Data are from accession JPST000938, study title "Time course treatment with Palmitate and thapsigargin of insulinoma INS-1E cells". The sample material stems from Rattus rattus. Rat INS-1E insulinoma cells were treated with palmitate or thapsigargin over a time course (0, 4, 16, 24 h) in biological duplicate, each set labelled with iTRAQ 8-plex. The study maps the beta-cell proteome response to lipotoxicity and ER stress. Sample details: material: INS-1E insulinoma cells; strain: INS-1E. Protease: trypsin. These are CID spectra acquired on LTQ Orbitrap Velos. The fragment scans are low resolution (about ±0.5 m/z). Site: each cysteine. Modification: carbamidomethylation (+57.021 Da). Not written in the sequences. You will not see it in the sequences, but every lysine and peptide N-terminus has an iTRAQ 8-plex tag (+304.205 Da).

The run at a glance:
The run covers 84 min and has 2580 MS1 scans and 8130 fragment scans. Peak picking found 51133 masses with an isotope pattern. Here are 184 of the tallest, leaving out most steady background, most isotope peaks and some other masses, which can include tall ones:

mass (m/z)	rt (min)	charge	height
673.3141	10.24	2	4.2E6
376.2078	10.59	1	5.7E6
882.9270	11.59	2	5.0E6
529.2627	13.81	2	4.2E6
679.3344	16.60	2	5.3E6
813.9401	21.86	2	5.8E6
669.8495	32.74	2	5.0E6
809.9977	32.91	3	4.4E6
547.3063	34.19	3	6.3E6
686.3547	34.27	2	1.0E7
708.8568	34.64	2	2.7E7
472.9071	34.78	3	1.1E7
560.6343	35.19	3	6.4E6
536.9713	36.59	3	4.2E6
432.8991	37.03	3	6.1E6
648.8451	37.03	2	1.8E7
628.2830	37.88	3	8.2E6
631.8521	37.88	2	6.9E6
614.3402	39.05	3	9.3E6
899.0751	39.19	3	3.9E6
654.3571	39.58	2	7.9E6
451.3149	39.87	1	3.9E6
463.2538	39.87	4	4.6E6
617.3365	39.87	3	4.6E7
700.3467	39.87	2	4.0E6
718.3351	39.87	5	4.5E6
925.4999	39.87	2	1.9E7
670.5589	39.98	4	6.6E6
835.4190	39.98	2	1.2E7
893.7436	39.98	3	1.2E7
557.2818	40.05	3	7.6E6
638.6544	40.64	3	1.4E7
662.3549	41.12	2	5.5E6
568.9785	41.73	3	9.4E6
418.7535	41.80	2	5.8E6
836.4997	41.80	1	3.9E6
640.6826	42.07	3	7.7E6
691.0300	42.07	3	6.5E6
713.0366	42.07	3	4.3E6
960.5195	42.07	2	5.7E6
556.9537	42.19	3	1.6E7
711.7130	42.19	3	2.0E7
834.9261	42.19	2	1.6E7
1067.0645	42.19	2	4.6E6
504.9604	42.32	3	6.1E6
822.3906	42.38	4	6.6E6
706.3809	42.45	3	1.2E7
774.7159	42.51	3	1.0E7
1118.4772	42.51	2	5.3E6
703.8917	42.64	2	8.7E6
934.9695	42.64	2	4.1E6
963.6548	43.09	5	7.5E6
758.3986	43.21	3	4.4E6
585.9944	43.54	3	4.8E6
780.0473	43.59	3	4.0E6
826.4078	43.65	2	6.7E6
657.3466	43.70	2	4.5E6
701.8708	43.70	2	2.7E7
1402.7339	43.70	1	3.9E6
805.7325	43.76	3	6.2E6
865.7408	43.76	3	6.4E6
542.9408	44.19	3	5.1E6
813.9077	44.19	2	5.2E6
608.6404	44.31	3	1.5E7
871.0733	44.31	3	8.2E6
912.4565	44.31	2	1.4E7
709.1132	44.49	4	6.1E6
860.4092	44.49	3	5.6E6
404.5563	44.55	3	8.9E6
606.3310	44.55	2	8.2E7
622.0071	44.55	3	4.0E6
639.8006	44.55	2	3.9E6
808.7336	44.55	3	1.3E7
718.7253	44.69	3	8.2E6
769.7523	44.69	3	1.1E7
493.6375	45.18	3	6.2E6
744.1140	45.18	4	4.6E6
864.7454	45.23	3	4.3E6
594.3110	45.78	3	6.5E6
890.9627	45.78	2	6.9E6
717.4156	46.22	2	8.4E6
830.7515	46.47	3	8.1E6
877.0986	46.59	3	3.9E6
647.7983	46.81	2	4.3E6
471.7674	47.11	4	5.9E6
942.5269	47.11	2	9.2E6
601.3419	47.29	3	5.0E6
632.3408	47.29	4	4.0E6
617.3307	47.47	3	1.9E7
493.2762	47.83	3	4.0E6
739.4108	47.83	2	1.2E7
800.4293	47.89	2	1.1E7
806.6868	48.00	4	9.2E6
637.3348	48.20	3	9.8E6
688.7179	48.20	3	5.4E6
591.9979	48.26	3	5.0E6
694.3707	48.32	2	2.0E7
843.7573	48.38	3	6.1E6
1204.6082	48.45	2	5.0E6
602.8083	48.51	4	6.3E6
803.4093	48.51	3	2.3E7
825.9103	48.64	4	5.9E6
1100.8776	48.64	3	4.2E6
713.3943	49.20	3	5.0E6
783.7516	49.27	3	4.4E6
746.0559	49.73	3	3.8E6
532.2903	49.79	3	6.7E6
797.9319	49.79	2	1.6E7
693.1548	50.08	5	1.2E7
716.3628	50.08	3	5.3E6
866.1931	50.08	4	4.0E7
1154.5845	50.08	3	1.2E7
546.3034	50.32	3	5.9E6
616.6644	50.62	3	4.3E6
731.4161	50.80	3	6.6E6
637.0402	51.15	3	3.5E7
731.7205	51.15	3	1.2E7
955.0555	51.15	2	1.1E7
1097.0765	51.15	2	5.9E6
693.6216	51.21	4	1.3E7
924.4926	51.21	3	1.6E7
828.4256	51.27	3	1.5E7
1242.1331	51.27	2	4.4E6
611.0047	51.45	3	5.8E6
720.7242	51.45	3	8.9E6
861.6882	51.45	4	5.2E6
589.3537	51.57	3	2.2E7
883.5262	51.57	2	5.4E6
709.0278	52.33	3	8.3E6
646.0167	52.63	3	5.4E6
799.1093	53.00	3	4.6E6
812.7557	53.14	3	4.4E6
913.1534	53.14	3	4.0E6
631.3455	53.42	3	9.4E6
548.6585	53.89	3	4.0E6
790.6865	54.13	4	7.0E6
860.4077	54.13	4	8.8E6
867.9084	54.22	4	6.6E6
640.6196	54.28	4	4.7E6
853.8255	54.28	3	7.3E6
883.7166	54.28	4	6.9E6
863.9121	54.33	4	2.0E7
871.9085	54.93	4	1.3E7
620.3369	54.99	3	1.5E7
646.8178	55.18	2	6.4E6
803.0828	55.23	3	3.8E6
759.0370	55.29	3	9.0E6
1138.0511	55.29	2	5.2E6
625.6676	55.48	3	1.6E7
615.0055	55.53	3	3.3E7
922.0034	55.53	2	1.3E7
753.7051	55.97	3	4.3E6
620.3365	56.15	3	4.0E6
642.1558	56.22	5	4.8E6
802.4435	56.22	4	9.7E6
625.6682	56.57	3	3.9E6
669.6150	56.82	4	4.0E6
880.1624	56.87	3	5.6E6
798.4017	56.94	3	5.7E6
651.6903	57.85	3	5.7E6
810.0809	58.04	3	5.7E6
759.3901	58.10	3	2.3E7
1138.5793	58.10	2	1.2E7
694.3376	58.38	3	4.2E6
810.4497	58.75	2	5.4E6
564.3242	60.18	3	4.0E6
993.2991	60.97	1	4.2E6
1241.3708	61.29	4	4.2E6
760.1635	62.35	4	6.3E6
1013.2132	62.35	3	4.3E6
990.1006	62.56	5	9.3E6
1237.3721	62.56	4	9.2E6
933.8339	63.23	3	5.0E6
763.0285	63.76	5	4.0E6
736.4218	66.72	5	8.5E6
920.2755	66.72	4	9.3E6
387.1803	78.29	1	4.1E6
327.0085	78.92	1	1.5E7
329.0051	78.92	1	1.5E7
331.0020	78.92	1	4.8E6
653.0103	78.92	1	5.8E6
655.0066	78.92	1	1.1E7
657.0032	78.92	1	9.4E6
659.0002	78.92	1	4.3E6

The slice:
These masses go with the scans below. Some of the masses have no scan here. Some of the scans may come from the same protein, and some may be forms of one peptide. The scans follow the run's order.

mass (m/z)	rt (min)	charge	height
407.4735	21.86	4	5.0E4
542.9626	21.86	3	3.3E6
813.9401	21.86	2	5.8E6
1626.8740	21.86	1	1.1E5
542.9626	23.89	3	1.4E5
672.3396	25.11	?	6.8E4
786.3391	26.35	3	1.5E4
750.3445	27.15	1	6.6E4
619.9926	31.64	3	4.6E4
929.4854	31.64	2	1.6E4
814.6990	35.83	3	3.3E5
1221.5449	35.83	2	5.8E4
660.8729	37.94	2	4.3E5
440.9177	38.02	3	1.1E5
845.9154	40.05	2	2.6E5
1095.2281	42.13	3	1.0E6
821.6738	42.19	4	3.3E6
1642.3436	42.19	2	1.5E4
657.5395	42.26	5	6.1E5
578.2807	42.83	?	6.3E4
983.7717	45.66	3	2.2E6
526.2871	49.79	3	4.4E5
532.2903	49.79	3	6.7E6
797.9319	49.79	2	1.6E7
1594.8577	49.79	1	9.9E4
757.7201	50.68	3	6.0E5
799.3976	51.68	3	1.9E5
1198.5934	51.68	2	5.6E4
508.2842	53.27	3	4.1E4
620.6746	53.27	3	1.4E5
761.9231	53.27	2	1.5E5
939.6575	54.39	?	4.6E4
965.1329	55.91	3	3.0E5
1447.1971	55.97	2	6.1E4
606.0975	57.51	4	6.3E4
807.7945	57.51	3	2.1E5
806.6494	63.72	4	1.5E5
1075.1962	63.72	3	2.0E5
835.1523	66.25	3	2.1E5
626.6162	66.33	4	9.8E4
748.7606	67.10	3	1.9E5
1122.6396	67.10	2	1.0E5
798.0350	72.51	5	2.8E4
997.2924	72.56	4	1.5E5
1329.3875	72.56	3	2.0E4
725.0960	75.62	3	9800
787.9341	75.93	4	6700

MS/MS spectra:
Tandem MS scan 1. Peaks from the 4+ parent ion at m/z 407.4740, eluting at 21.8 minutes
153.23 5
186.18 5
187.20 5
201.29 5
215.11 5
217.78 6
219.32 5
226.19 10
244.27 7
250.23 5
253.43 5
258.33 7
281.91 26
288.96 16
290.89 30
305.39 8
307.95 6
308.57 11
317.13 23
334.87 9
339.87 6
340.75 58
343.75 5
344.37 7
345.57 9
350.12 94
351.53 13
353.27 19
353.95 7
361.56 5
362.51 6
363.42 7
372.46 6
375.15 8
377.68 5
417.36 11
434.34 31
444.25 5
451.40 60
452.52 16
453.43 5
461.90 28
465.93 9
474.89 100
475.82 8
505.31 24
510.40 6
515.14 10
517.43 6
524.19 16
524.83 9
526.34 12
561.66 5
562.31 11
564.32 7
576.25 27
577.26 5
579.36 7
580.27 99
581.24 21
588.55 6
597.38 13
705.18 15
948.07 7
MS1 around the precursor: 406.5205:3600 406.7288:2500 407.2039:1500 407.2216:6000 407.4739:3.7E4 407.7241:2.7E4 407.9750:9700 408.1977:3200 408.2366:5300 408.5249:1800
Suggested sequence: EAAEQDVEK
ID confidence: confident
Peak annotations: 226.19 (y1++), 290.89 (y2++), 353.27 (b4++), 417.36 (b5++), 434.34 (b1), 451.40 (y1), 452.52 (y1 M+1), 461.90 (y5++), 465.93 (b6-H2O++), 474.89 (b6++), 505.31 (b2), 524.19 (b7++), 526.34 (y6++), 576.25 (b3), 577.26 (b3 M+1), 580.27 (y2), 581.24 (y2 M+1), 597.38 (y8++), 705.18 (b4)

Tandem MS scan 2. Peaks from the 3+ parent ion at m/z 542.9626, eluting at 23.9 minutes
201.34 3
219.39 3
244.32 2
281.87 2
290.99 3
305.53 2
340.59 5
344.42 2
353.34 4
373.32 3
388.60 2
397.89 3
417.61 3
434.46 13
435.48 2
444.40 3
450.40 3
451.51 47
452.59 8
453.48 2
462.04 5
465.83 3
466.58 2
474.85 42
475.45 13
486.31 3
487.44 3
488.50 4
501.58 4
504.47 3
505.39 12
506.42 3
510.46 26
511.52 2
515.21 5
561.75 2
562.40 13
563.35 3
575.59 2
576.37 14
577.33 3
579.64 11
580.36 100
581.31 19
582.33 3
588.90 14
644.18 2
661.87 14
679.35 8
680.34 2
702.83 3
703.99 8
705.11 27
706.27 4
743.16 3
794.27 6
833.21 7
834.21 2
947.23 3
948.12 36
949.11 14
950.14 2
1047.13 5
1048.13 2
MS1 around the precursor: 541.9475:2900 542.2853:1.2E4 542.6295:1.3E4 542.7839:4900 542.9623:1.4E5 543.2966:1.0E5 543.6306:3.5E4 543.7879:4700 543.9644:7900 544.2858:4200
Same neutral mass as scan 1, in a different charge state, but 2 min later. The peaks in common include scan 1's b2, b3, b4, b4++, b6++, y1 and y2.
Suggested sequence: EAAEQDVEK
ID confidence: confident
Peak annotations: 353.34 (b4++), 397.89 (y4++), 451.51 (y1), 452.59 (y1 M+1), 474.85 (b6++), 505.39 (b2), 506.42 (b2 M+1), 561.75 (y7++), 576.37 (b3), 577.33 (b3 M+1), 579.64 (b8-H2O++), 580.36 (y2), 581.31 (y2 M+1), 588.90 (b8++), 679.35 (y3), 680.34 (y3 M+1), 705.11 (b4), 706.27 (b4 M+1), 794.27 (y4), 833.21 (b5), 834.21 (b5 M+1), 948.12 (b6), 949.11 (b6 M+1)

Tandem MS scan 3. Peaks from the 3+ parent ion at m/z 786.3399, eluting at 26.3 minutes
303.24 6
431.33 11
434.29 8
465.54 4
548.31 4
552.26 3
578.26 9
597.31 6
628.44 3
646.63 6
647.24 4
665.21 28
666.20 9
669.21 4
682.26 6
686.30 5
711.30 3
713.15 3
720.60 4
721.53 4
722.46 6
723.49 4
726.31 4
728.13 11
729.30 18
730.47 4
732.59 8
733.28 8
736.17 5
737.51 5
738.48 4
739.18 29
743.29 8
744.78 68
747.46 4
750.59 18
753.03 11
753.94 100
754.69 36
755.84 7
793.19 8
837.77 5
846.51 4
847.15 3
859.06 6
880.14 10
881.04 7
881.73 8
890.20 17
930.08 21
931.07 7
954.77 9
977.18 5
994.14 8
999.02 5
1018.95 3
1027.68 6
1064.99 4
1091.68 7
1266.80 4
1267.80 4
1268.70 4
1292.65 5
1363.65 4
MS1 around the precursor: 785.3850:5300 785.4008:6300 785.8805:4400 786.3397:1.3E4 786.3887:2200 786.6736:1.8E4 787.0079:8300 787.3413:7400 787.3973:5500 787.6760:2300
Suggested sequence: no peptide assigned

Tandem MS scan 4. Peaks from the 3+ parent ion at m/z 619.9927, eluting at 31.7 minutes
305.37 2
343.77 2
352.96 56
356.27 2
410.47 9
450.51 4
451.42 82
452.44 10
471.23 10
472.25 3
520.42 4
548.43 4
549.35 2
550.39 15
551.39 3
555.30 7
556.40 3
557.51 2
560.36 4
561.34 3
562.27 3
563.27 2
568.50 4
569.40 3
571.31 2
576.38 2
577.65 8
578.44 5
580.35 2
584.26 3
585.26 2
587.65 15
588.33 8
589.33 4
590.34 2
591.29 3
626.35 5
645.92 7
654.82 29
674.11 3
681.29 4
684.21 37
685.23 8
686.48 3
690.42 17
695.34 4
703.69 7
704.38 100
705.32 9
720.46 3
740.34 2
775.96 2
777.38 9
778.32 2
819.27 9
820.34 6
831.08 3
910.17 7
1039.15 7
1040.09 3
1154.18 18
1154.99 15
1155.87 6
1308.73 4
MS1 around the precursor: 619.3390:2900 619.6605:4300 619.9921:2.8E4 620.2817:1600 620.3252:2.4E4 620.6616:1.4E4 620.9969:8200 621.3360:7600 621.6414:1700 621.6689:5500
Suggested sequence: SYEPQ[Deamidated]EDPGVK
ID confidence: fairly confident
Peak annotations: 352.96 (y4++), 410.47 (y5++), 451.42 (y1), 452.44 (y1 M+1), 550.39 (y2), 551.39 (y2 M+1), 555.30 (b2), 556.40 (b2 M+1), 577.65 (b7++), 587.65 (y8++), 626.35 (b8++), 654.82 (b9++), 684.21 (b3), 685.23 (b3 M+1), 704.38 (y4), 705.32 (y4 M+1), 819.27 (y5), 1154.18 (b7), 1154.99 (b7 M+1)

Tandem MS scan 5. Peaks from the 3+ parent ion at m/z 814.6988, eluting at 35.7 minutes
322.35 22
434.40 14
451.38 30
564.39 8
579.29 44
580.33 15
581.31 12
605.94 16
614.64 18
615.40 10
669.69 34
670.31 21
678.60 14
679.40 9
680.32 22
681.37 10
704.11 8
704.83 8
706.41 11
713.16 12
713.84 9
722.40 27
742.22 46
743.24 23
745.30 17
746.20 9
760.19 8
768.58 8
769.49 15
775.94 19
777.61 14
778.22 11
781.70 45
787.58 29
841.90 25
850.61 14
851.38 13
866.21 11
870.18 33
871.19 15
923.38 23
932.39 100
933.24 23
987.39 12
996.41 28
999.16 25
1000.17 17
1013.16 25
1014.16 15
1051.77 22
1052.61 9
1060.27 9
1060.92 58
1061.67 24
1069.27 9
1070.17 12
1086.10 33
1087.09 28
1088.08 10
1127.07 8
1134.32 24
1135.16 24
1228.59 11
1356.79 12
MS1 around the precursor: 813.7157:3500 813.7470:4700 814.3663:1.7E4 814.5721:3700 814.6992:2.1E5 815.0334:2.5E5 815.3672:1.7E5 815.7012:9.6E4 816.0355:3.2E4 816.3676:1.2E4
Suggested sequence: EM[Oxidation]VEGM[Oxidation]GGTQSEQYQEFR
ID confidence: confident
Peak annotations: 579.29 (y4), 580.33 (y4 M+1), 614.64 (b9++), 669.69 (b10-H2O++), 678.60 (b10++), 680.32 (b3), 681.37 (b3 M+1), 722.40 (b11++), 742.22 (y5), 743.24 (y5 M+1), 841.90 (b13-H2O++), 850.61 (b13++), 866.21 (b5), 870.18 (y6), 871.19 (y6 M+1), 932.39 (b14++), 987.39 (b15-H2O++), 999.16 (y7), 1000.17 (y7 M+1), 1013.16 (b6), 1014.16 (b6 M+1), 1060.92 (b16++), 1069.27 (y8-NH3), 1070.17 (b7), 1086.10 (y8), 1087.09 (y8 M+1), 1134.32 (b17++), 1228.59 (b9)

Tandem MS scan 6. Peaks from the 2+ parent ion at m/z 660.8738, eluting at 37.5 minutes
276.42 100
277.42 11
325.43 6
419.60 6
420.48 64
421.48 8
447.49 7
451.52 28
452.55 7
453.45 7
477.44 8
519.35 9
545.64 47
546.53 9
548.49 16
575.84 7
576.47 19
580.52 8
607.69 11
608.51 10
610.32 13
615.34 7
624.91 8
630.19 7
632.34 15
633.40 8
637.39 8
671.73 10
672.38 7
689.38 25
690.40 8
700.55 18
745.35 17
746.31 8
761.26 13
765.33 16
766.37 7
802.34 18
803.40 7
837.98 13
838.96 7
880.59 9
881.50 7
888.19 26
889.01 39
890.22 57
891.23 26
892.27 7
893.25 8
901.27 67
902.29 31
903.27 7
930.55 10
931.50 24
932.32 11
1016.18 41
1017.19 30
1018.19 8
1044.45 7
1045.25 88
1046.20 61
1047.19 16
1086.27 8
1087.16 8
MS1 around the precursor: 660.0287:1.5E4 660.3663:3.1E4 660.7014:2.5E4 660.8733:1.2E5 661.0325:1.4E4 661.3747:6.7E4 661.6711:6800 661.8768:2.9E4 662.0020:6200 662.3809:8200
Suggested sequence: DGVILGADTR
ID confidence: confident
Peak annotations: 276.42 (y2), 420.48 (b1), 421.48 (b1 M+1), 451.52 (y9++), 477.44 (b2), 519.35 (y5), 548.49 (a3), 576.47 (b3), 615.34 (y6-NH3), 632.34 (y6), 633.40 (y6 M+1), 689.38 (b4), 690.40 (b4 M+1), 745.35 (y7), 746.31 (y7 M+1), 802.34 (b5), 803.40 (b5 M+1), 901.27 (y9), 902.29 (y9 M+1), 930.55 (b7)

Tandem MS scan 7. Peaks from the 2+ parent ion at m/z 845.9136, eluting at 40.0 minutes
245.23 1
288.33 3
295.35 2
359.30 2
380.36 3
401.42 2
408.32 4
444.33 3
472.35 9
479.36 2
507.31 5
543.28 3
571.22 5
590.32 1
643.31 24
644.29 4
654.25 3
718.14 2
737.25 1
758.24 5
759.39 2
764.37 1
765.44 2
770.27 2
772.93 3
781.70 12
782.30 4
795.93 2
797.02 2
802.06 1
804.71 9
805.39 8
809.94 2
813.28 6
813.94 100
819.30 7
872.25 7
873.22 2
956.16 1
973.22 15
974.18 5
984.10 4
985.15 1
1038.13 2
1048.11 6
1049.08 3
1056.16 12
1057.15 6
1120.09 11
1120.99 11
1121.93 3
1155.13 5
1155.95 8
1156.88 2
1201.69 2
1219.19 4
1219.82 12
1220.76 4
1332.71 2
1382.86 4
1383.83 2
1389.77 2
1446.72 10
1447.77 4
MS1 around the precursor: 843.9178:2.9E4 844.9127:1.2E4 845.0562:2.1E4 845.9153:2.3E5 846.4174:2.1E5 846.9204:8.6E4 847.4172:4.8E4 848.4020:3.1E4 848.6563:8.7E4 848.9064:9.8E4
Suggested sequence: no peptide assigned

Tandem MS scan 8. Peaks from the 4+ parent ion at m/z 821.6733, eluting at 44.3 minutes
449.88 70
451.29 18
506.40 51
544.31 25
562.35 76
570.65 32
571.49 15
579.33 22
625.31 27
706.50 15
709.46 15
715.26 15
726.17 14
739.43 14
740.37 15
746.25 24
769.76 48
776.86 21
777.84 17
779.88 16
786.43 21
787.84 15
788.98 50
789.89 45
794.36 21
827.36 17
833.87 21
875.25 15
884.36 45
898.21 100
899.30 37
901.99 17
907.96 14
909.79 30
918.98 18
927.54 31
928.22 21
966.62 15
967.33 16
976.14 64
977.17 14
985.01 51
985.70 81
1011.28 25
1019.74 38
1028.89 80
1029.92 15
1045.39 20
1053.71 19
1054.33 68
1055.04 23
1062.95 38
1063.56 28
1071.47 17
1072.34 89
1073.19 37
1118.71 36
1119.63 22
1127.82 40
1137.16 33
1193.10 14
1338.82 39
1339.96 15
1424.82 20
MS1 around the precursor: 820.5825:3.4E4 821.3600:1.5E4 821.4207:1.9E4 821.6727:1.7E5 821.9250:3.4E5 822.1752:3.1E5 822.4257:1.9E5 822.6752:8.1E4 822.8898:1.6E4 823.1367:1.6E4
Suggested sequence: GSLPPAALESSDSTNTTIEDEDAKAR
ID confidence: confident
Peak annotations: 544.31 (b3-H2O), 562.35 (b3), 776.86 (y11++), 827.36 (b6), 884.36 (y13++), 907.96 (b16-H2O++), 928.22 (y14++), 985.70 (y15++), 1028.89 (y16++), 1072.34 (y17++), 1137.16 (y18++)

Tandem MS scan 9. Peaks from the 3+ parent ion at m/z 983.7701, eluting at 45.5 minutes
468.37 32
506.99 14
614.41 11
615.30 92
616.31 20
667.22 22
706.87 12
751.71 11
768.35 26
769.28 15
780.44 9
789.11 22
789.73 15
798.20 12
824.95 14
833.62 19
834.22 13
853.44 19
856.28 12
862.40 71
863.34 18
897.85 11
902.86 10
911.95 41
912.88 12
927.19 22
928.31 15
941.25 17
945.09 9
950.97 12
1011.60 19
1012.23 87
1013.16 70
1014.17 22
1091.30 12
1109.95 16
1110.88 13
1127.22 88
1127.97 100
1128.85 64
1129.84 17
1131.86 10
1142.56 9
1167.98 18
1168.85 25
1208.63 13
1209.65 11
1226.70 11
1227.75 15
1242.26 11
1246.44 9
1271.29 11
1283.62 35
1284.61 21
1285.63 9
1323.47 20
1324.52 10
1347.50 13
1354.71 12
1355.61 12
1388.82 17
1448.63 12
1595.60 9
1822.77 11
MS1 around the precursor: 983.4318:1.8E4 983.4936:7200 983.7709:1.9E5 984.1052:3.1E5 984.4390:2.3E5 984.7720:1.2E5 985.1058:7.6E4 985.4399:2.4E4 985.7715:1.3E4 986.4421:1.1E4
Suggested sequence: YM[Oxidation]PGSAGM[Dioxidation]DTTMAGVDPFTGNSAYR
ID confidence: tentative
Next best: YM[Dioxidation]PGSAGMDTTM[Oxidation]AGVDPFTGNSAYR (doubtful); YMP[Oxidation]GSAGM[Dioxidation]DTTMAGVDPFTGNSAYR (doubtful)
Peak annotations, taking the likeliest candidate: 468.37 (b1), 506.99 (y9++), 615.30 (b2), 616.31 (b2 M+1), 667.22 (y6), 768.35 (y7), 798.20 (b12++), 824.95 (b13-H2O++), 834.22 (b13++), 853.44 (b14-H2O++), 856.28 (b5), 862.40 (b14++), 902.86 (b15-H2O++), 911.95 (b15++), 1012.23 (y19++ or y9), 1091.30 (y21++ or b18++), 1127.22 (y10), 1167.98 (y23++), 1208.63 (y11-H2O), 1209.65 (y11-H2O M+1), 1226.70 (y11), 1227.75 (b21++), 1271.29 (b22++), 1283.62 (y12), 1284.61 (y12 M+1), 1354.71 (y13), 1355.61 (y13 M+1), 1595.60 (b12), 1822.77 (b15)

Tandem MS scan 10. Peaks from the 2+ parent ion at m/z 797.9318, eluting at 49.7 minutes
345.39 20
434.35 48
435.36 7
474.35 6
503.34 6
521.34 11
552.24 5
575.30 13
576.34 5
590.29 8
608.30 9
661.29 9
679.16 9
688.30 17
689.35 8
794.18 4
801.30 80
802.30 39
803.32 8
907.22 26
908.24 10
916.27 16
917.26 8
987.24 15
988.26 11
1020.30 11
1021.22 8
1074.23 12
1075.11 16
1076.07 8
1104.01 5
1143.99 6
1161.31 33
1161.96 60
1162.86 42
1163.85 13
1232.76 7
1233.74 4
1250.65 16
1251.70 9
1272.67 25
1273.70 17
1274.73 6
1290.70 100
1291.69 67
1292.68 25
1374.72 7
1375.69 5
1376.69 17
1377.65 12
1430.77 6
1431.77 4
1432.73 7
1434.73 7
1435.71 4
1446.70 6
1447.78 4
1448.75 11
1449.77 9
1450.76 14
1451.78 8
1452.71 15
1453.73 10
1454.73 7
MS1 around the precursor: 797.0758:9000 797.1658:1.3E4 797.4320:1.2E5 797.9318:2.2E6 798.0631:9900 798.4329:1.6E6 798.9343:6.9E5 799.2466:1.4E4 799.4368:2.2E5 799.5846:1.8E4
Suggested sequence: ESSADILTEIGR
ID confidence: confident
Peak annotations: 434.35 (b1), 435.36 (b1 M+1), 474.35 (y4), 503.34 (b2-H2O), 521.34 (b2), 575.30 (y5), 576.34 (y5 M+1), 590.29 (b3-H2O), 608.30 (b3), 661.29 (b4-H2O), 679.16 (b4), 688.30 (y6), 689.35 (y6 M+1), 794.18 (b5), 801.30 (y7), 802.30 (y7 M+1), 907.22 (b6), 908.24 (b6 M+1), 916.27 (y8), 917.26 (y8 M+1), 987.24 (y9), 988.26 (y9 M+1), 1020.30 (b7), 1021.22 (b7 M+1), 1074.23 (y10), 1161.31 (y11), 1250.65 (b9), 1251.70 (b9 M+1)

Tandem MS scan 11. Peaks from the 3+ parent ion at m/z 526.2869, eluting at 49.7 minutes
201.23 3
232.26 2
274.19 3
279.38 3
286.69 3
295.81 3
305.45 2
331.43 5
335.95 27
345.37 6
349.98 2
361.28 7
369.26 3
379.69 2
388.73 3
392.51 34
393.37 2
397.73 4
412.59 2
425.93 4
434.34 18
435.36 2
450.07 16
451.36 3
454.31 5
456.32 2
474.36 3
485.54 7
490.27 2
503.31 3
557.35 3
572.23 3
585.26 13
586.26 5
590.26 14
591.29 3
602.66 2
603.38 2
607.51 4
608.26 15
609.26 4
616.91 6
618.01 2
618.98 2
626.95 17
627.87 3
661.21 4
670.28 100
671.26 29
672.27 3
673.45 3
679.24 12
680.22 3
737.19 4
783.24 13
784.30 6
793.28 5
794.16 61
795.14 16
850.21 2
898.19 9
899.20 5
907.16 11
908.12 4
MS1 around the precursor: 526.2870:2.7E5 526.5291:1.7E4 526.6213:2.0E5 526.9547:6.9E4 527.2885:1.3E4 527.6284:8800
Against scan 10, this peptide measures about 18.01 Da lighter. The peaks in common include scan 10's b1, b3, b4, b5 and b6. Moved by the same mass: scan 10's y6 to 670.28, y7 to 783.24, y8 to 898.19.
Suggested sequence: ESSADILT[Dehydrated]EIGR
ID confidence: leaning
Next best: ESSADILTE[Dehydrated]IGR (doubtful)
Peak annotations, taking the likeliest candidate: 335.95 (y6++), 392.51 (y7++), 434.34 (b1), 435.36 (b1 M+1), 450.07 (y8++), 572.23 (y11++), 590.26 (b3-H2O), 591.29 (b3-H2O M+1), 608.26 (b3), 609.26 (b3 M+1), 661.21 (b4-H2O), 670.28 (y6), 671.26 (y6 M+1), 679.24 (b4), 680.22 (b4 M+1), 783.24 (y7), 784.30 (y7 M+1), 794.16 (b5), 795.14 (b5 M+1), 898.19 (y8), 899.20 (y8 M+1), 907.16 (b6), 908.12 (b6 M+1)

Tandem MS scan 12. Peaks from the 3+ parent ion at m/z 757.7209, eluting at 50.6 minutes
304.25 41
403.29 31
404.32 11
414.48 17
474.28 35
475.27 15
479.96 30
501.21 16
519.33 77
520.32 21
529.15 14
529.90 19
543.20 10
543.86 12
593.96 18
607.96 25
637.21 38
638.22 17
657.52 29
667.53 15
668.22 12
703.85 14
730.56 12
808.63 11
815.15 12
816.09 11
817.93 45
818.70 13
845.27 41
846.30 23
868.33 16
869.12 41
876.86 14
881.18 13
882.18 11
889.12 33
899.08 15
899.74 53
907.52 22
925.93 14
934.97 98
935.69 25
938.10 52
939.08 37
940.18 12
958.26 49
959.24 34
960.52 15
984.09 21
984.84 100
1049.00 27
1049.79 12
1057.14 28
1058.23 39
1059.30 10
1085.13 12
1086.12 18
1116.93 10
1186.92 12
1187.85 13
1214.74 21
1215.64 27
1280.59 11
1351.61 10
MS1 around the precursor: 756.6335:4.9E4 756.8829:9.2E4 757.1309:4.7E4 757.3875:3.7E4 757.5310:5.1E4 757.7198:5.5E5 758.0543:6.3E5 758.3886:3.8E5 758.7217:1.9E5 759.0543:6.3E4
Suggested sequence: TIPGTALVEM[Oxidation]GDEYAVER
ID confidence: confident
Peak annotations: 304.25 (y2), 403.29 (y3), 404.32 (y3 M+1), 474.28 (y4), 475.27 (y4 M+1), 501.21 (b2-H2O), 519.33 (b2), 520.32 (b2 M+1), 543.20 (y9++), 593.96 (b9++), 607.96 (y10++), 637.21 (y5), 638.22 (y5 M+1), 657.52 (y11++), 667.53 (b10++), 817.93 (b13++), 845.27 (b6), 846.30 (b6 M+1), 876.86 (y16++), 881.18 (y7), 899.74 (b14++), 925.93 (b15-H2O++), 934.97 (b15++), 938.10 (y8), 939.08 (y8 M+1), 984.84 (b16++), 1049.00 (b17++)

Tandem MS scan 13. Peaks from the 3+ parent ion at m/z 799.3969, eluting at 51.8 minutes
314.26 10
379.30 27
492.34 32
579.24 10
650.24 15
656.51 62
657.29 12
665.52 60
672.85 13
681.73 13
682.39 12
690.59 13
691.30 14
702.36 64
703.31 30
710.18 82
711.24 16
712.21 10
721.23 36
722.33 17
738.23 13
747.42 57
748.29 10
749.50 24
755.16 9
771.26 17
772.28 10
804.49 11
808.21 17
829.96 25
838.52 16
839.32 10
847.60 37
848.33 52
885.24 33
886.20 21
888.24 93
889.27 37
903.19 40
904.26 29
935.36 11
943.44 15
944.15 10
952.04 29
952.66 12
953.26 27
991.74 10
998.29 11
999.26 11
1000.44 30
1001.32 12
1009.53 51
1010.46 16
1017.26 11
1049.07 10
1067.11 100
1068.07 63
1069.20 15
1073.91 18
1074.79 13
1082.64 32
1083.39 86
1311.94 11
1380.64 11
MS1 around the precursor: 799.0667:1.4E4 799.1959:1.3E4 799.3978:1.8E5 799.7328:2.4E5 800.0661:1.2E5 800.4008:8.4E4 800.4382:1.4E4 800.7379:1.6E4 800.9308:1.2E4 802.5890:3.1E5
Suggested sequence: NCAASGSDPTDLNSPLLFGR
ID confidence: confident
Peak annotations: 379.30 (y3), 492.34 (y4), 579.24 (b2), 650.24 (b3), 665.52 (y12++), 681.73 (b11-H2O++), 690.59 (b11++), 702.36 (y6), 703.31 (y6 M+1), 721.23 (b4), 722.33 (b4 M+1), 738.23 (b12-H2O++), 747.42 (b12++), 771.26 (y7-H2O), 772.28 (y7-H2O M+1), 804.49 (b13++), 808.21 (b5), 838.52 (y16++), 847.60 (b14++), 903.19 (y8), 904.26 (y8 M+1), 935.36 (b7-NH3), 1000.44 (b17-H2O++), 1009.53 (b17++), 1067.11 (b8), 1068.07 (b8 M+1), 1073.91 (b18-H2O++), 1083.39 (b18++), 1380.64 (b11)

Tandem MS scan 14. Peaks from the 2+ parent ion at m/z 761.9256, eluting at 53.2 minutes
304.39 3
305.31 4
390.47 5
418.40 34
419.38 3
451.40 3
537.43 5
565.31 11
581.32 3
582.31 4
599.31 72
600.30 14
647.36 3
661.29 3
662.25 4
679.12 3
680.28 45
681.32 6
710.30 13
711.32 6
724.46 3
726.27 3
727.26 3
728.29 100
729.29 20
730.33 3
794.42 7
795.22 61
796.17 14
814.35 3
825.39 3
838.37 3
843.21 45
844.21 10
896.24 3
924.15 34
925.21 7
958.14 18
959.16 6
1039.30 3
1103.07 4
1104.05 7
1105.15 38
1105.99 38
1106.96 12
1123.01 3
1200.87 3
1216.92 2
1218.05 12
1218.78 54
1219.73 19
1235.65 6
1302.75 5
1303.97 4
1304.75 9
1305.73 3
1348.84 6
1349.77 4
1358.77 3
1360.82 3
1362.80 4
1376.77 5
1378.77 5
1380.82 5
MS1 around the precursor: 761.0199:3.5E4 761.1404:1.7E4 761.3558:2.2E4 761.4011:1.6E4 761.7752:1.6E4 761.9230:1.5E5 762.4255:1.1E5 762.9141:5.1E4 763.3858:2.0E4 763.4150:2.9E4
Suggested sequence: LFDDEPTIIR
ID confidence: confident
Peak annotations: 418.40 (b1), 419.38 (b1 M+1), 537.43 (a2), 565.31 (b2), 581.32 (y5-H2O), 582.31 (y5-NH3), 599.31 (y5), 600.30 (y5 M+1), 662.25 (b3-H2O), 680.28 (b3), 681.32 (b3 M+1), 710.30 (y6-H2O), 728.29 (y6), 729.29 (y6 M+1), 795.22 (b4), 796.17 (b4 M+1), 825.39 (y7-H2O), 843.21 (y7), 844.21 (y7 M+1), 924.15 (b5), 925.21 (b5 M+1), 958.14 (y8), 959.16 (y8 M+1), 1105.15 (y9), 1235.65 (b8)

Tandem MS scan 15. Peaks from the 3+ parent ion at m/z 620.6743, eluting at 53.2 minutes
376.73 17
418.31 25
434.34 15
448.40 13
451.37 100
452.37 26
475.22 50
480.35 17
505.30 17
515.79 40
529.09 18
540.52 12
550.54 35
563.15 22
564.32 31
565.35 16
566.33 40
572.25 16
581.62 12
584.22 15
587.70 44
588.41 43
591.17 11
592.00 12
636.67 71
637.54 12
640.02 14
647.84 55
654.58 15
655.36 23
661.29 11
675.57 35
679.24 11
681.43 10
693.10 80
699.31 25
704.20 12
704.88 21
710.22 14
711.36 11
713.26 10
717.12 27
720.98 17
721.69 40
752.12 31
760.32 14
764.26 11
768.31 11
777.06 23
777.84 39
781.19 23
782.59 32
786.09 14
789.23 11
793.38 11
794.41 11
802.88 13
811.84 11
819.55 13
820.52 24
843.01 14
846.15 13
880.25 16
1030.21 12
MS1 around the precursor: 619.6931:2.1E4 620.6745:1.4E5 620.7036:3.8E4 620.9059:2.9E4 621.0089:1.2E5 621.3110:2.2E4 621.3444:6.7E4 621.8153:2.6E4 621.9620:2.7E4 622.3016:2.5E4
Suggested sequence: LDGAQGLALEIGENR
ID confidence: confident
Peak annotations: 418.31 (y3 or b1), 451.37 (y8++), 475.22 (y4), 480.35 (b7++), 505.30 (a2), 515.79 (b8++), 572.25 (b3-H2O or b9++), 588.41 (y5), 636.67 (b10++), 661.29 (b4), 699.31 (y6-H2O), 721.69 (y14++ or b12++)

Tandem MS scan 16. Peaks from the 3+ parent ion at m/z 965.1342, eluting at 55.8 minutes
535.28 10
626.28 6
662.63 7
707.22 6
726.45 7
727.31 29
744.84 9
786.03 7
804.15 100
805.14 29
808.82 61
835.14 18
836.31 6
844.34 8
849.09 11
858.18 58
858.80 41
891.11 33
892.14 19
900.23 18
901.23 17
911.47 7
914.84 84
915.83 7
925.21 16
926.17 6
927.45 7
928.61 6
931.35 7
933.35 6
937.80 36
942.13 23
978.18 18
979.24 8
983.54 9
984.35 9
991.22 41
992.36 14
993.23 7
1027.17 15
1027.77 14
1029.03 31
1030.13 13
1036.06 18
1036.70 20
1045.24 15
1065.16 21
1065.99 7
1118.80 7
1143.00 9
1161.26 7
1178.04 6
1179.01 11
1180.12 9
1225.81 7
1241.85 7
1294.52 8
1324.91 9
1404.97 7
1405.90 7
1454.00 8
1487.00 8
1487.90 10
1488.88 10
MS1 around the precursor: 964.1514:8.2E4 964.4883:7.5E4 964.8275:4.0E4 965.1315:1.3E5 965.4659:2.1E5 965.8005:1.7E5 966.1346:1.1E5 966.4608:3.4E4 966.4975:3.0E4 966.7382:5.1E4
Suggested sequence: SESGGLGVSM[Oxidation]VEYVLSSSPGDSCLR
ID confidence: confident
Peak annotations: 727.31 (b12++), 786.03 (y7-H2O), 804.15 (y7), 805.14 (y7 M+1), 808.82 (b13++), 835.14 (b6), 836.31 (b6 M+1), 858.18 (b14++), 891.11 (y8), 914.84 (b15++), 978.18 (y9), 979.24 (y9 M+1), 991.22 (b8), 992.36 (b8 M+1), 1045.24 (b18++), 1065.16 (y10), 1065.99 (y10 M+1), 1161.26 (y11-NH3), 1294.52 (b23-H2O++)

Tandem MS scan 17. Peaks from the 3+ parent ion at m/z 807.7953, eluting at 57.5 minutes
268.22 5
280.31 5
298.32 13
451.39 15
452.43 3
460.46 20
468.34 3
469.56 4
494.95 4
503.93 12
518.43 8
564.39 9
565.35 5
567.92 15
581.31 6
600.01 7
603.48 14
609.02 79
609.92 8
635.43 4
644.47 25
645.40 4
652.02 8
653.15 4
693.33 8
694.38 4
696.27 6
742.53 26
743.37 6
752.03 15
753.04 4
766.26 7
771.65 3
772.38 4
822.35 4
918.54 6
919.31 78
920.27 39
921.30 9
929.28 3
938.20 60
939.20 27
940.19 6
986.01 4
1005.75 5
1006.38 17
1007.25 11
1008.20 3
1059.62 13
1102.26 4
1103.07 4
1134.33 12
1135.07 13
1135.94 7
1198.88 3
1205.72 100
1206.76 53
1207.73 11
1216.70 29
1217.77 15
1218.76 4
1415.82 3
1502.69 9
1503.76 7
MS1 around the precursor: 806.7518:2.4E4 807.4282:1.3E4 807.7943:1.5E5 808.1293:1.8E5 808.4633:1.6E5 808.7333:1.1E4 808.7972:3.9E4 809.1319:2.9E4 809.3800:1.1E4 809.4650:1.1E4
Suggested sequence: YIDLEPVAPLSPEELK
ID confidence: confident
Peak annotations: 451.39 (y1), 452.43 (y1 M+1), 460.46 (y5++), 468.34 (b1), 503.93 (y6++), 564.39 (y2), 567.92 (b7++), 581.31 (b2), 603.48 (b8++), 609.02 (y8++), 635.43 (y9-H2O++), 644.47 (y9++), 652.02 (b9++), 693.33 (y3), 694.38 (y3 M+1), 696.27 (b3), 742.53 (y11++), 752.03 (b11++), 822.35 (y4), 919.31 (y5), 920.27 (y5 M+1), 938.20 (b5), 939.20 (b5 M+1), 986.01 (b15++), 1006.38 (y6), 1007.25 (y6 M+1), 1134.33 (b7), 1205.72 (b8), 1206.76 (b8 M+1), 1216.70 (y8), 1217.77 (y8 M+1), 1415.82 (b10), 1502.69 (b11), 1503.76 (b11 M+1)

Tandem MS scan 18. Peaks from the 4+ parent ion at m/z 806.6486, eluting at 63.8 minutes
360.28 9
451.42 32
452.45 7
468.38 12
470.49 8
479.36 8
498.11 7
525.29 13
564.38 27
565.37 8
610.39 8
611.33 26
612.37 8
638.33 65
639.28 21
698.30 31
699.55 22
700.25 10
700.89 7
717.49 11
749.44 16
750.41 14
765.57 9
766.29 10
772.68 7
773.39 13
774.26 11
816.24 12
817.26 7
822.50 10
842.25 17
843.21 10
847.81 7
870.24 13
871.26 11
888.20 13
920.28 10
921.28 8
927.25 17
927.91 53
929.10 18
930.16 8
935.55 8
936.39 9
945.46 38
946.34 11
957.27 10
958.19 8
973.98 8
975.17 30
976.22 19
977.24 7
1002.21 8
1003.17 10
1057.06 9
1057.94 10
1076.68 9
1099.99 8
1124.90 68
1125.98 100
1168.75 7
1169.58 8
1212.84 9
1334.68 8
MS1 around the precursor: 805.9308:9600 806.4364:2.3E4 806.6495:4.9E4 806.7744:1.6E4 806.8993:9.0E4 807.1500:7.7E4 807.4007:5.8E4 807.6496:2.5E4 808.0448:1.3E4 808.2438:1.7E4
Suggested sequence: YGLYSSPFDPVLFDLEM[Oxidation]SGSSCK
ID confidence: confident
Peak annotations: 451.42 (y1), 452.45 (y1 M+1), 468.38 (b1), 525.29 (b2), 611.33 (y2), 612.37 (y2 M+1), 638.33 (b3), 639.28 (b3 M+1), 698.30 (y3), 717.49 (y10++), 766.29 (b11++), 773.39 (a4), 822.50 (b12++), 842.25 (y5), 843.21 (y5 M+1), 847.81 (y12++), 945.46 (y14++), 1003.17 (y15++), 1076.68 (y16++ or y7), 1124.90 (y17++), 1168.75 (y18++), 1334.68 (b9)

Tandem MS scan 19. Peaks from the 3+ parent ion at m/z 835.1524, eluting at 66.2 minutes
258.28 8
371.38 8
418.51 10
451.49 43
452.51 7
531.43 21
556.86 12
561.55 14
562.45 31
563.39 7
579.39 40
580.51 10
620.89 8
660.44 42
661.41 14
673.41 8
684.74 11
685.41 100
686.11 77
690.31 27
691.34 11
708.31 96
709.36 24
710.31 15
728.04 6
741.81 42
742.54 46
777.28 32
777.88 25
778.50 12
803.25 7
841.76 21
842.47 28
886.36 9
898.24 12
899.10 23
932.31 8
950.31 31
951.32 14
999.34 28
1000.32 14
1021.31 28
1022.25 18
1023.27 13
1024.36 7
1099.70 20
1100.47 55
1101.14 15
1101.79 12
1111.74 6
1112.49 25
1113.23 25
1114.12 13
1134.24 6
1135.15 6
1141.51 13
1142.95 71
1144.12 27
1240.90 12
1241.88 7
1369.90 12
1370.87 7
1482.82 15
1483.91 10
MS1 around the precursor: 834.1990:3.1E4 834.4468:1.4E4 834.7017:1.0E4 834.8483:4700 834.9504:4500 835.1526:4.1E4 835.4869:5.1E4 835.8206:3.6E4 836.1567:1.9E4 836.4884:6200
Suggested sequence: LLEPELLQEIAEIEQK
ID confidence: confident
Peak annotations: 451.49 (y1), 452.51 (y1 M+1), 531.43 (b2), 556.86 (b7++), 579.39 (y2), 580.51 (y2 M+1), 620.89 (b8++), 660.44 (b3), 661.41 (b3 M+1), 685.41 (b9++), 690.31 (y3-H2O), 691.34 (y3-H2O M+1), 708.31 (y3), 709.36 (y3 M+1), 741.81 (b10++), 777.28 (b11++), 803.25 (y4-H2O), 842.47 (b12++), 886.36 (b5), 898.24 (b13++), 932.31 (y5-H2O), 950.31 (y5), 951.32 (y5 M+1), 999.34 (b6), 1000.32 (b6 M+1), 1021.31 (y6), 1022.25 (y6 M+1), 1112.49 (b7), 1240.90 (b8), 1241.88 (b8 M+1), 1369.90 (b9), 1370.87 (b9 M+1), 1482.82 (b10), 1483.91 (b10 M+1)

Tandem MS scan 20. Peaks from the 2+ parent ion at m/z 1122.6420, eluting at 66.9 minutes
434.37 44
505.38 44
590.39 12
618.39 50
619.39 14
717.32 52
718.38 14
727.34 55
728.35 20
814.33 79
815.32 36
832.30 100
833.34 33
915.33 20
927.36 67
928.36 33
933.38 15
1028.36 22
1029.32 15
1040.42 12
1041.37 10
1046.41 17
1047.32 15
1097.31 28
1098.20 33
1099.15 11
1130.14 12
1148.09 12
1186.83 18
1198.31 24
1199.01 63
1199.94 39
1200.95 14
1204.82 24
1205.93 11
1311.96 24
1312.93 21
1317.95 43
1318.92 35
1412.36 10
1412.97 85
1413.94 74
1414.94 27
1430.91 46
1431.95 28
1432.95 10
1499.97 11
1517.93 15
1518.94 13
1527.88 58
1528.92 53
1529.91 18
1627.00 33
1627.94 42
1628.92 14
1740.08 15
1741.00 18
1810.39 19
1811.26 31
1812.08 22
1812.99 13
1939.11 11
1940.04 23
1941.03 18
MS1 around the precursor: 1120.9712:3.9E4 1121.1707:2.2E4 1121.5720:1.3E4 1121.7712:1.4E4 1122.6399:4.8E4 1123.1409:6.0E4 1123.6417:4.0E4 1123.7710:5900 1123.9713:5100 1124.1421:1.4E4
Suggested sequence: EALVDTLTGILSPVQEVR
ID confidence: confident
Peak annotations: 434.37 (b1), 505.38 (b2), 590.39 (a3), 618.39 (b3), 619.39 (b3 M+1), 717.32 (b4), 718.38 (b4 M+1), 727.34 (y6), 728.35 (y6 M+1), 814.33 (y7 or y15++), 832.30 (b5), 833.34 (b5 M+1), 927.36 (y8), 928.36 (y8 M+1), 933.38 (b6), 1040.42 (y9), 1046.41 (b7), 1186.83 (b9-H2O), 1199.01 (y11), 1199.94 (y11 M+1), 1204.82 (b9), 1205.93 (b9 M+1), 1311.96 (y12), 1312.93 (y12 M+1), 1317.95 (b10), 1318.92 (b10 M+1), 1412.97 (y13), 1413.94 (y13 M+1), 1430.91 (b11), 1431.95 (b11 M+1), 1499.97 (b12-H2O), 1517.93 (b12), 1518.94 (b12 M+1), 1527.88 (y14), 1528.92 (y14 M+1), 1627.00 (y15), 1740.08 (y16), 1741.00 (y16 M+1), 1811.26 (y17), 1812.08 (y17 M+1)

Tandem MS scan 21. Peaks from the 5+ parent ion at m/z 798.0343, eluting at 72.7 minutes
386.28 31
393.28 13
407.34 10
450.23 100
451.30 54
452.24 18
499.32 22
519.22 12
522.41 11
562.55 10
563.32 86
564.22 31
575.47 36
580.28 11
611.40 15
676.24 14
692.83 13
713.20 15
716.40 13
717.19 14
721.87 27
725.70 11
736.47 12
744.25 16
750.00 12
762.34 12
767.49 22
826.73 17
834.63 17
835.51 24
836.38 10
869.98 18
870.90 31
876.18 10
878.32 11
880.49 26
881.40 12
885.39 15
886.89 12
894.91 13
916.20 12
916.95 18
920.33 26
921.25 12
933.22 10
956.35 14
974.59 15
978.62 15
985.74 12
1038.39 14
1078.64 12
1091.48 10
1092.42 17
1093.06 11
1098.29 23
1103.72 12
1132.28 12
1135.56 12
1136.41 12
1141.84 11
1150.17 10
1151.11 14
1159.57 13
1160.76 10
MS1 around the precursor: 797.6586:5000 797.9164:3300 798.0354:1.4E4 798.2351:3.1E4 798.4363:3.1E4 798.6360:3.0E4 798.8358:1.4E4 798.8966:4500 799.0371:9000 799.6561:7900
Suggested sequence: AILKDPPVILYDEATSSLDSITEETILGAM[Oxidation]R
ID confidence: fairly confident
Peak annotations: 393.28 (y3), 450.23 (y4), 563.32 (y5), 564.22 (y5 M+1), 575.47 (b5++), 676.24 (y6), 826.73 (y15++), 869.98 (y16++)

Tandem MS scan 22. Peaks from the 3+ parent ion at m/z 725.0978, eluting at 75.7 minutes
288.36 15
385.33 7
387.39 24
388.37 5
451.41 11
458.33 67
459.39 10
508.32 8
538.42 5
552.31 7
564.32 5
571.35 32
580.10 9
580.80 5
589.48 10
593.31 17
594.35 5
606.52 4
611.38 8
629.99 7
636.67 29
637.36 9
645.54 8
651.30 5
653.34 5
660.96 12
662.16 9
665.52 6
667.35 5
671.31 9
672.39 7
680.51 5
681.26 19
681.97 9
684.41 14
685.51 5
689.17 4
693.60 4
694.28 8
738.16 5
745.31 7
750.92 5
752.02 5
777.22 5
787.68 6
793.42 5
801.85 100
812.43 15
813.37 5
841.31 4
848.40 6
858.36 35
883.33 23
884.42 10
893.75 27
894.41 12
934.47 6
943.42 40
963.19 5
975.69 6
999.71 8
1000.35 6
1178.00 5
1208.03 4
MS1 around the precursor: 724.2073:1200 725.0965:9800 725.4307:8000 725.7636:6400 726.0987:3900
Suggested sequence: EETLADLTLAQLLAVLR
ID confidence: confident
Peak annotations: 288.36 (y2), 387.39 (y3), 388.37 (y3 M+1), 458.33 (y4), 459.39 (y4 M+1), 571.35 (y5), 589.48 (b8++), 681.26 (b10++), 684.41 (y6), 685.51 (y6 M+1), 801.85 (b12++), 812.43 (y7), 813.37 (y7 M+1), 848.40 (b5), 858.36 (b13++), 883.33 (y8), 884.42 (y8 M+1), 894.41 (b14++), 943.42 (b15++)

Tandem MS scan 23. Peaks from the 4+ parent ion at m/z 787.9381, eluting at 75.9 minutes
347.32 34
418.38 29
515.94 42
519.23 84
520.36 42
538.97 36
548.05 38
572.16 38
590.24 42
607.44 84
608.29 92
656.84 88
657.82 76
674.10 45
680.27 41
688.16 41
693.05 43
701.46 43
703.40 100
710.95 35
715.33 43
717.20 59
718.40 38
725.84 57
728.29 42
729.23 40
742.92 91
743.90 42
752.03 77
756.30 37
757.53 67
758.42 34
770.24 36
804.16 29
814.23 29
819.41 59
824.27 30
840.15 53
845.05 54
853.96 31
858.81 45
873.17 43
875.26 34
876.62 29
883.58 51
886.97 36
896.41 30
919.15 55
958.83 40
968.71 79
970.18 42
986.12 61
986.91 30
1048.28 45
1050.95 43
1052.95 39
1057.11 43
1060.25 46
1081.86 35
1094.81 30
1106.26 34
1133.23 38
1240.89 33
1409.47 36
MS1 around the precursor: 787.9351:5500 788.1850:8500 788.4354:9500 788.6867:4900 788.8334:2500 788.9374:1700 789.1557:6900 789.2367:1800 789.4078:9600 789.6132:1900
Suggested sequence: IAAQDLLLAVATDFQNESAVALATAATR
ID confidence: fairly confident
Peak annotations: 347.32 (y3), 418.38 (b1 or y4), 519.23 (y5), 590.24 (y6), 703.40 (y7), 883.58 (y17++), 919.15 (y18++), 968.71 (y19++)

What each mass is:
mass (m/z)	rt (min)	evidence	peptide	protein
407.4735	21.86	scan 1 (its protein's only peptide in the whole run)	EAAEQDVEK	Rpl13 (rests on one peptide)
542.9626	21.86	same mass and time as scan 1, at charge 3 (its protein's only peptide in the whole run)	EAAEQDVEK	Rpl13 (rests on one peptide)
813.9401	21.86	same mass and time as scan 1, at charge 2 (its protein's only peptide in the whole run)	EAAEQDVEK	Rpl13 (rests on one peptide)
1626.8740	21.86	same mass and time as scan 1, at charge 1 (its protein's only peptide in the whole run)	EAAEQDVEK	Rpl13 (rests on one peptide)
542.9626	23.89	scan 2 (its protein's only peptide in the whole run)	EAAEQDVEK	Rpl13 (rests on one peptide)
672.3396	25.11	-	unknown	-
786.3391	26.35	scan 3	unknown	-
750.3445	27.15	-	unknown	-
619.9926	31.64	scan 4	SYEPQ[Deamidated]EDPGVK	Taldo1
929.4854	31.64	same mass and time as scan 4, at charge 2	SYEPQ[Deamidated]EDPGVK	Taldo1
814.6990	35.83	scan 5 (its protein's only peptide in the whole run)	EM[Oxidation]VEGM[Oxidation]GGTQSEQYQEFR	Pik3c3 (rests on one peptide)
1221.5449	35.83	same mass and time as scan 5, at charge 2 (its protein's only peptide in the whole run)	EM[Oxidation]VEGM[Oxidation]GGTQSEQYQEFR	Pik3c3 (rests on one peptide)
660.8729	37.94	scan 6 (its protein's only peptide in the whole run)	DGVILGADTR	Psmb10 (rests on one peptide)
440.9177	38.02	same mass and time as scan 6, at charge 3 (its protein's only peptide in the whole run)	DGVILGADTR	Psmb10 (rests on one peptide)
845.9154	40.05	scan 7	unknown	-
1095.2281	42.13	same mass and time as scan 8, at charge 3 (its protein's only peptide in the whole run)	GSLPPAALESSDSTNTTIEDEDAKAR	Camk2b (rests on one peptide)
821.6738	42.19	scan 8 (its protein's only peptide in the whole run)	GSLPPAALESSDSTNTTIEDEDAKAR	Camk2b (rests on one peptide)
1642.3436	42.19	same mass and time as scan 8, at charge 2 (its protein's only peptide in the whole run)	GSLPPAALESSDSTNTTIEDEDAKAR	Camk2b (rests on one peptide)
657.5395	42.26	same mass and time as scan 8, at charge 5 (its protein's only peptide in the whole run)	GSLPPAALESSDSTNTTIEDEDAKAR	Camk2b (rests on one peptide)
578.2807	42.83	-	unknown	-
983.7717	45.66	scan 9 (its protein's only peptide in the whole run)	YM[Oxidation]PGSAGM[Dioxidation]DTTMAGVDPFTGNSAYR (site uncertain)	Plaa (rests on one peptide)
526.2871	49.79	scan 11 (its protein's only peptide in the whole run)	ESSADILT[Dehydrated]EIGR (site uncertain)	Tmem109 (rests on one peptide)
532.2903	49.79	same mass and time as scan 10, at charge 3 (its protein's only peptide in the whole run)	ESSADILTEIGR	Tmem109 (rests on one peptide)
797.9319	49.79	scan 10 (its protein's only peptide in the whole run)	ESSADILTEIGR	Tmem109 (rests on one peptide)
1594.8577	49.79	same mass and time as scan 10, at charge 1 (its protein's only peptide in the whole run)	ESSADILTEIGR	Tmem109 (rests on one peptide)
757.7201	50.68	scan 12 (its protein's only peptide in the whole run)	TIPGTALVEM[Oxidation]GDEYAVER	Hnrnpll (rests on one peptide)
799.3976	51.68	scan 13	NCAASGSDPTDLNSPLLFGR	Birc6
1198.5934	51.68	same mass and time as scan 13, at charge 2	NCAASGSDPTDLNSPLLFGR	Birc6
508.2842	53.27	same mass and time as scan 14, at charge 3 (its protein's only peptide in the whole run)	LFDDEPTIIR	Cmpk2 (rests on one peptide)
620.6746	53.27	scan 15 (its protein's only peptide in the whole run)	LDGAQGLALEIGENR	Pih1d1 (rests on one peptide)
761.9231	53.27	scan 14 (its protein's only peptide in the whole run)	LFDDEPTIIR	Cmpk2 (rests on one peptide)
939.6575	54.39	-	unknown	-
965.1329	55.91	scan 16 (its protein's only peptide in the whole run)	SESGGLGVSM[Oxidation]VEYVLSSSPGDSCLR	Pum1 (rests on one peptide)
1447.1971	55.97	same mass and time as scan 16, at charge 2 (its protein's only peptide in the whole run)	SESGGLGVSM[Oxidation]VEYVLSSSPGDSCLR	Pum1 (rests on one peptide)
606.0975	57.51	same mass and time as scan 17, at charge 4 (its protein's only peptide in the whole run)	YIDLEPVAPLSPEELK	Plekha6 (rests on one peptide)
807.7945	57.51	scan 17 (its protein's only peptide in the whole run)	YIDLEPVAPLSPEELK	Plekha6 (rests on one peptide)
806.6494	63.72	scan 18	YGLYSSPFDPVLFDLEM[Oxidation]SGSSCK	Birc6
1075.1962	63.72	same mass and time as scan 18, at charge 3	YGLYSSPFDPVLFDLEM[Oxidation]SGSSCK	Birc6
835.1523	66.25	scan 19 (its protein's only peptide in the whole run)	LLEPELLQEIAEIEQK	Dtx3l (rests on one peptide)
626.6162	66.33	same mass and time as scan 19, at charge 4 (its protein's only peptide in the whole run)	LLEPELLQEIAEIEQK	Dtx3l (rests on one peptide)
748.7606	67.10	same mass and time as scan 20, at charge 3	EALVDTLTGILSPVQEVR	Ipo9
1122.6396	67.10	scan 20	EALVDTLTGILSPVQEVR	Ipo9
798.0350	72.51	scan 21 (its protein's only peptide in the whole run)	AILKDPPVILYDEATSSLDSITEETILGAM[Oxidation]R	Abcb7 (rests on one peptide)
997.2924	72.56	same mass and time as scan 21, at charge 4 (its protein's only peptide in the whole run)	AILKDPPVILYDEATSSLDSITEETILGAM[Oxidation]R	Abcb7 (rests on one peptide)
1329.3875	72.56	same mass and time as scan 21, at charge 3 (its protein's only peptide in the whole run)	AILKDPPVILYDEATSSLDSITEETILGAM[Oxidation]R	Abcb7 (rests on one peptide)
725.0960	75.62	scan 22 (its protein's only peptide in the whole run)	EETLADLTLAQLLAVLR	Kbtbd7 (rests on one peptide)
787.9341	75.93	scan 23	IAAQDLLLAVATDFQNESAVALATAATR	Ipo9

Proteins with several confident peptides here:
- Scans 13 and 18: 2 peptides of Dual E2 ubiquitin-conjugating enzyme/E3 ubiquitin-protein ligase BIRC6 (Birc6, A0A0G2JZ53, Rattus norvegicus). These scans cover residues 1570-1592 and 3493-3512 of its 4949 residues.
- Scans 20 and 23: 2 peptides of Importin 9 (Ipo9, D4A857, Rattus norvegicus). These scans cover residues 23-40 and 400-427 of its 1041 residues.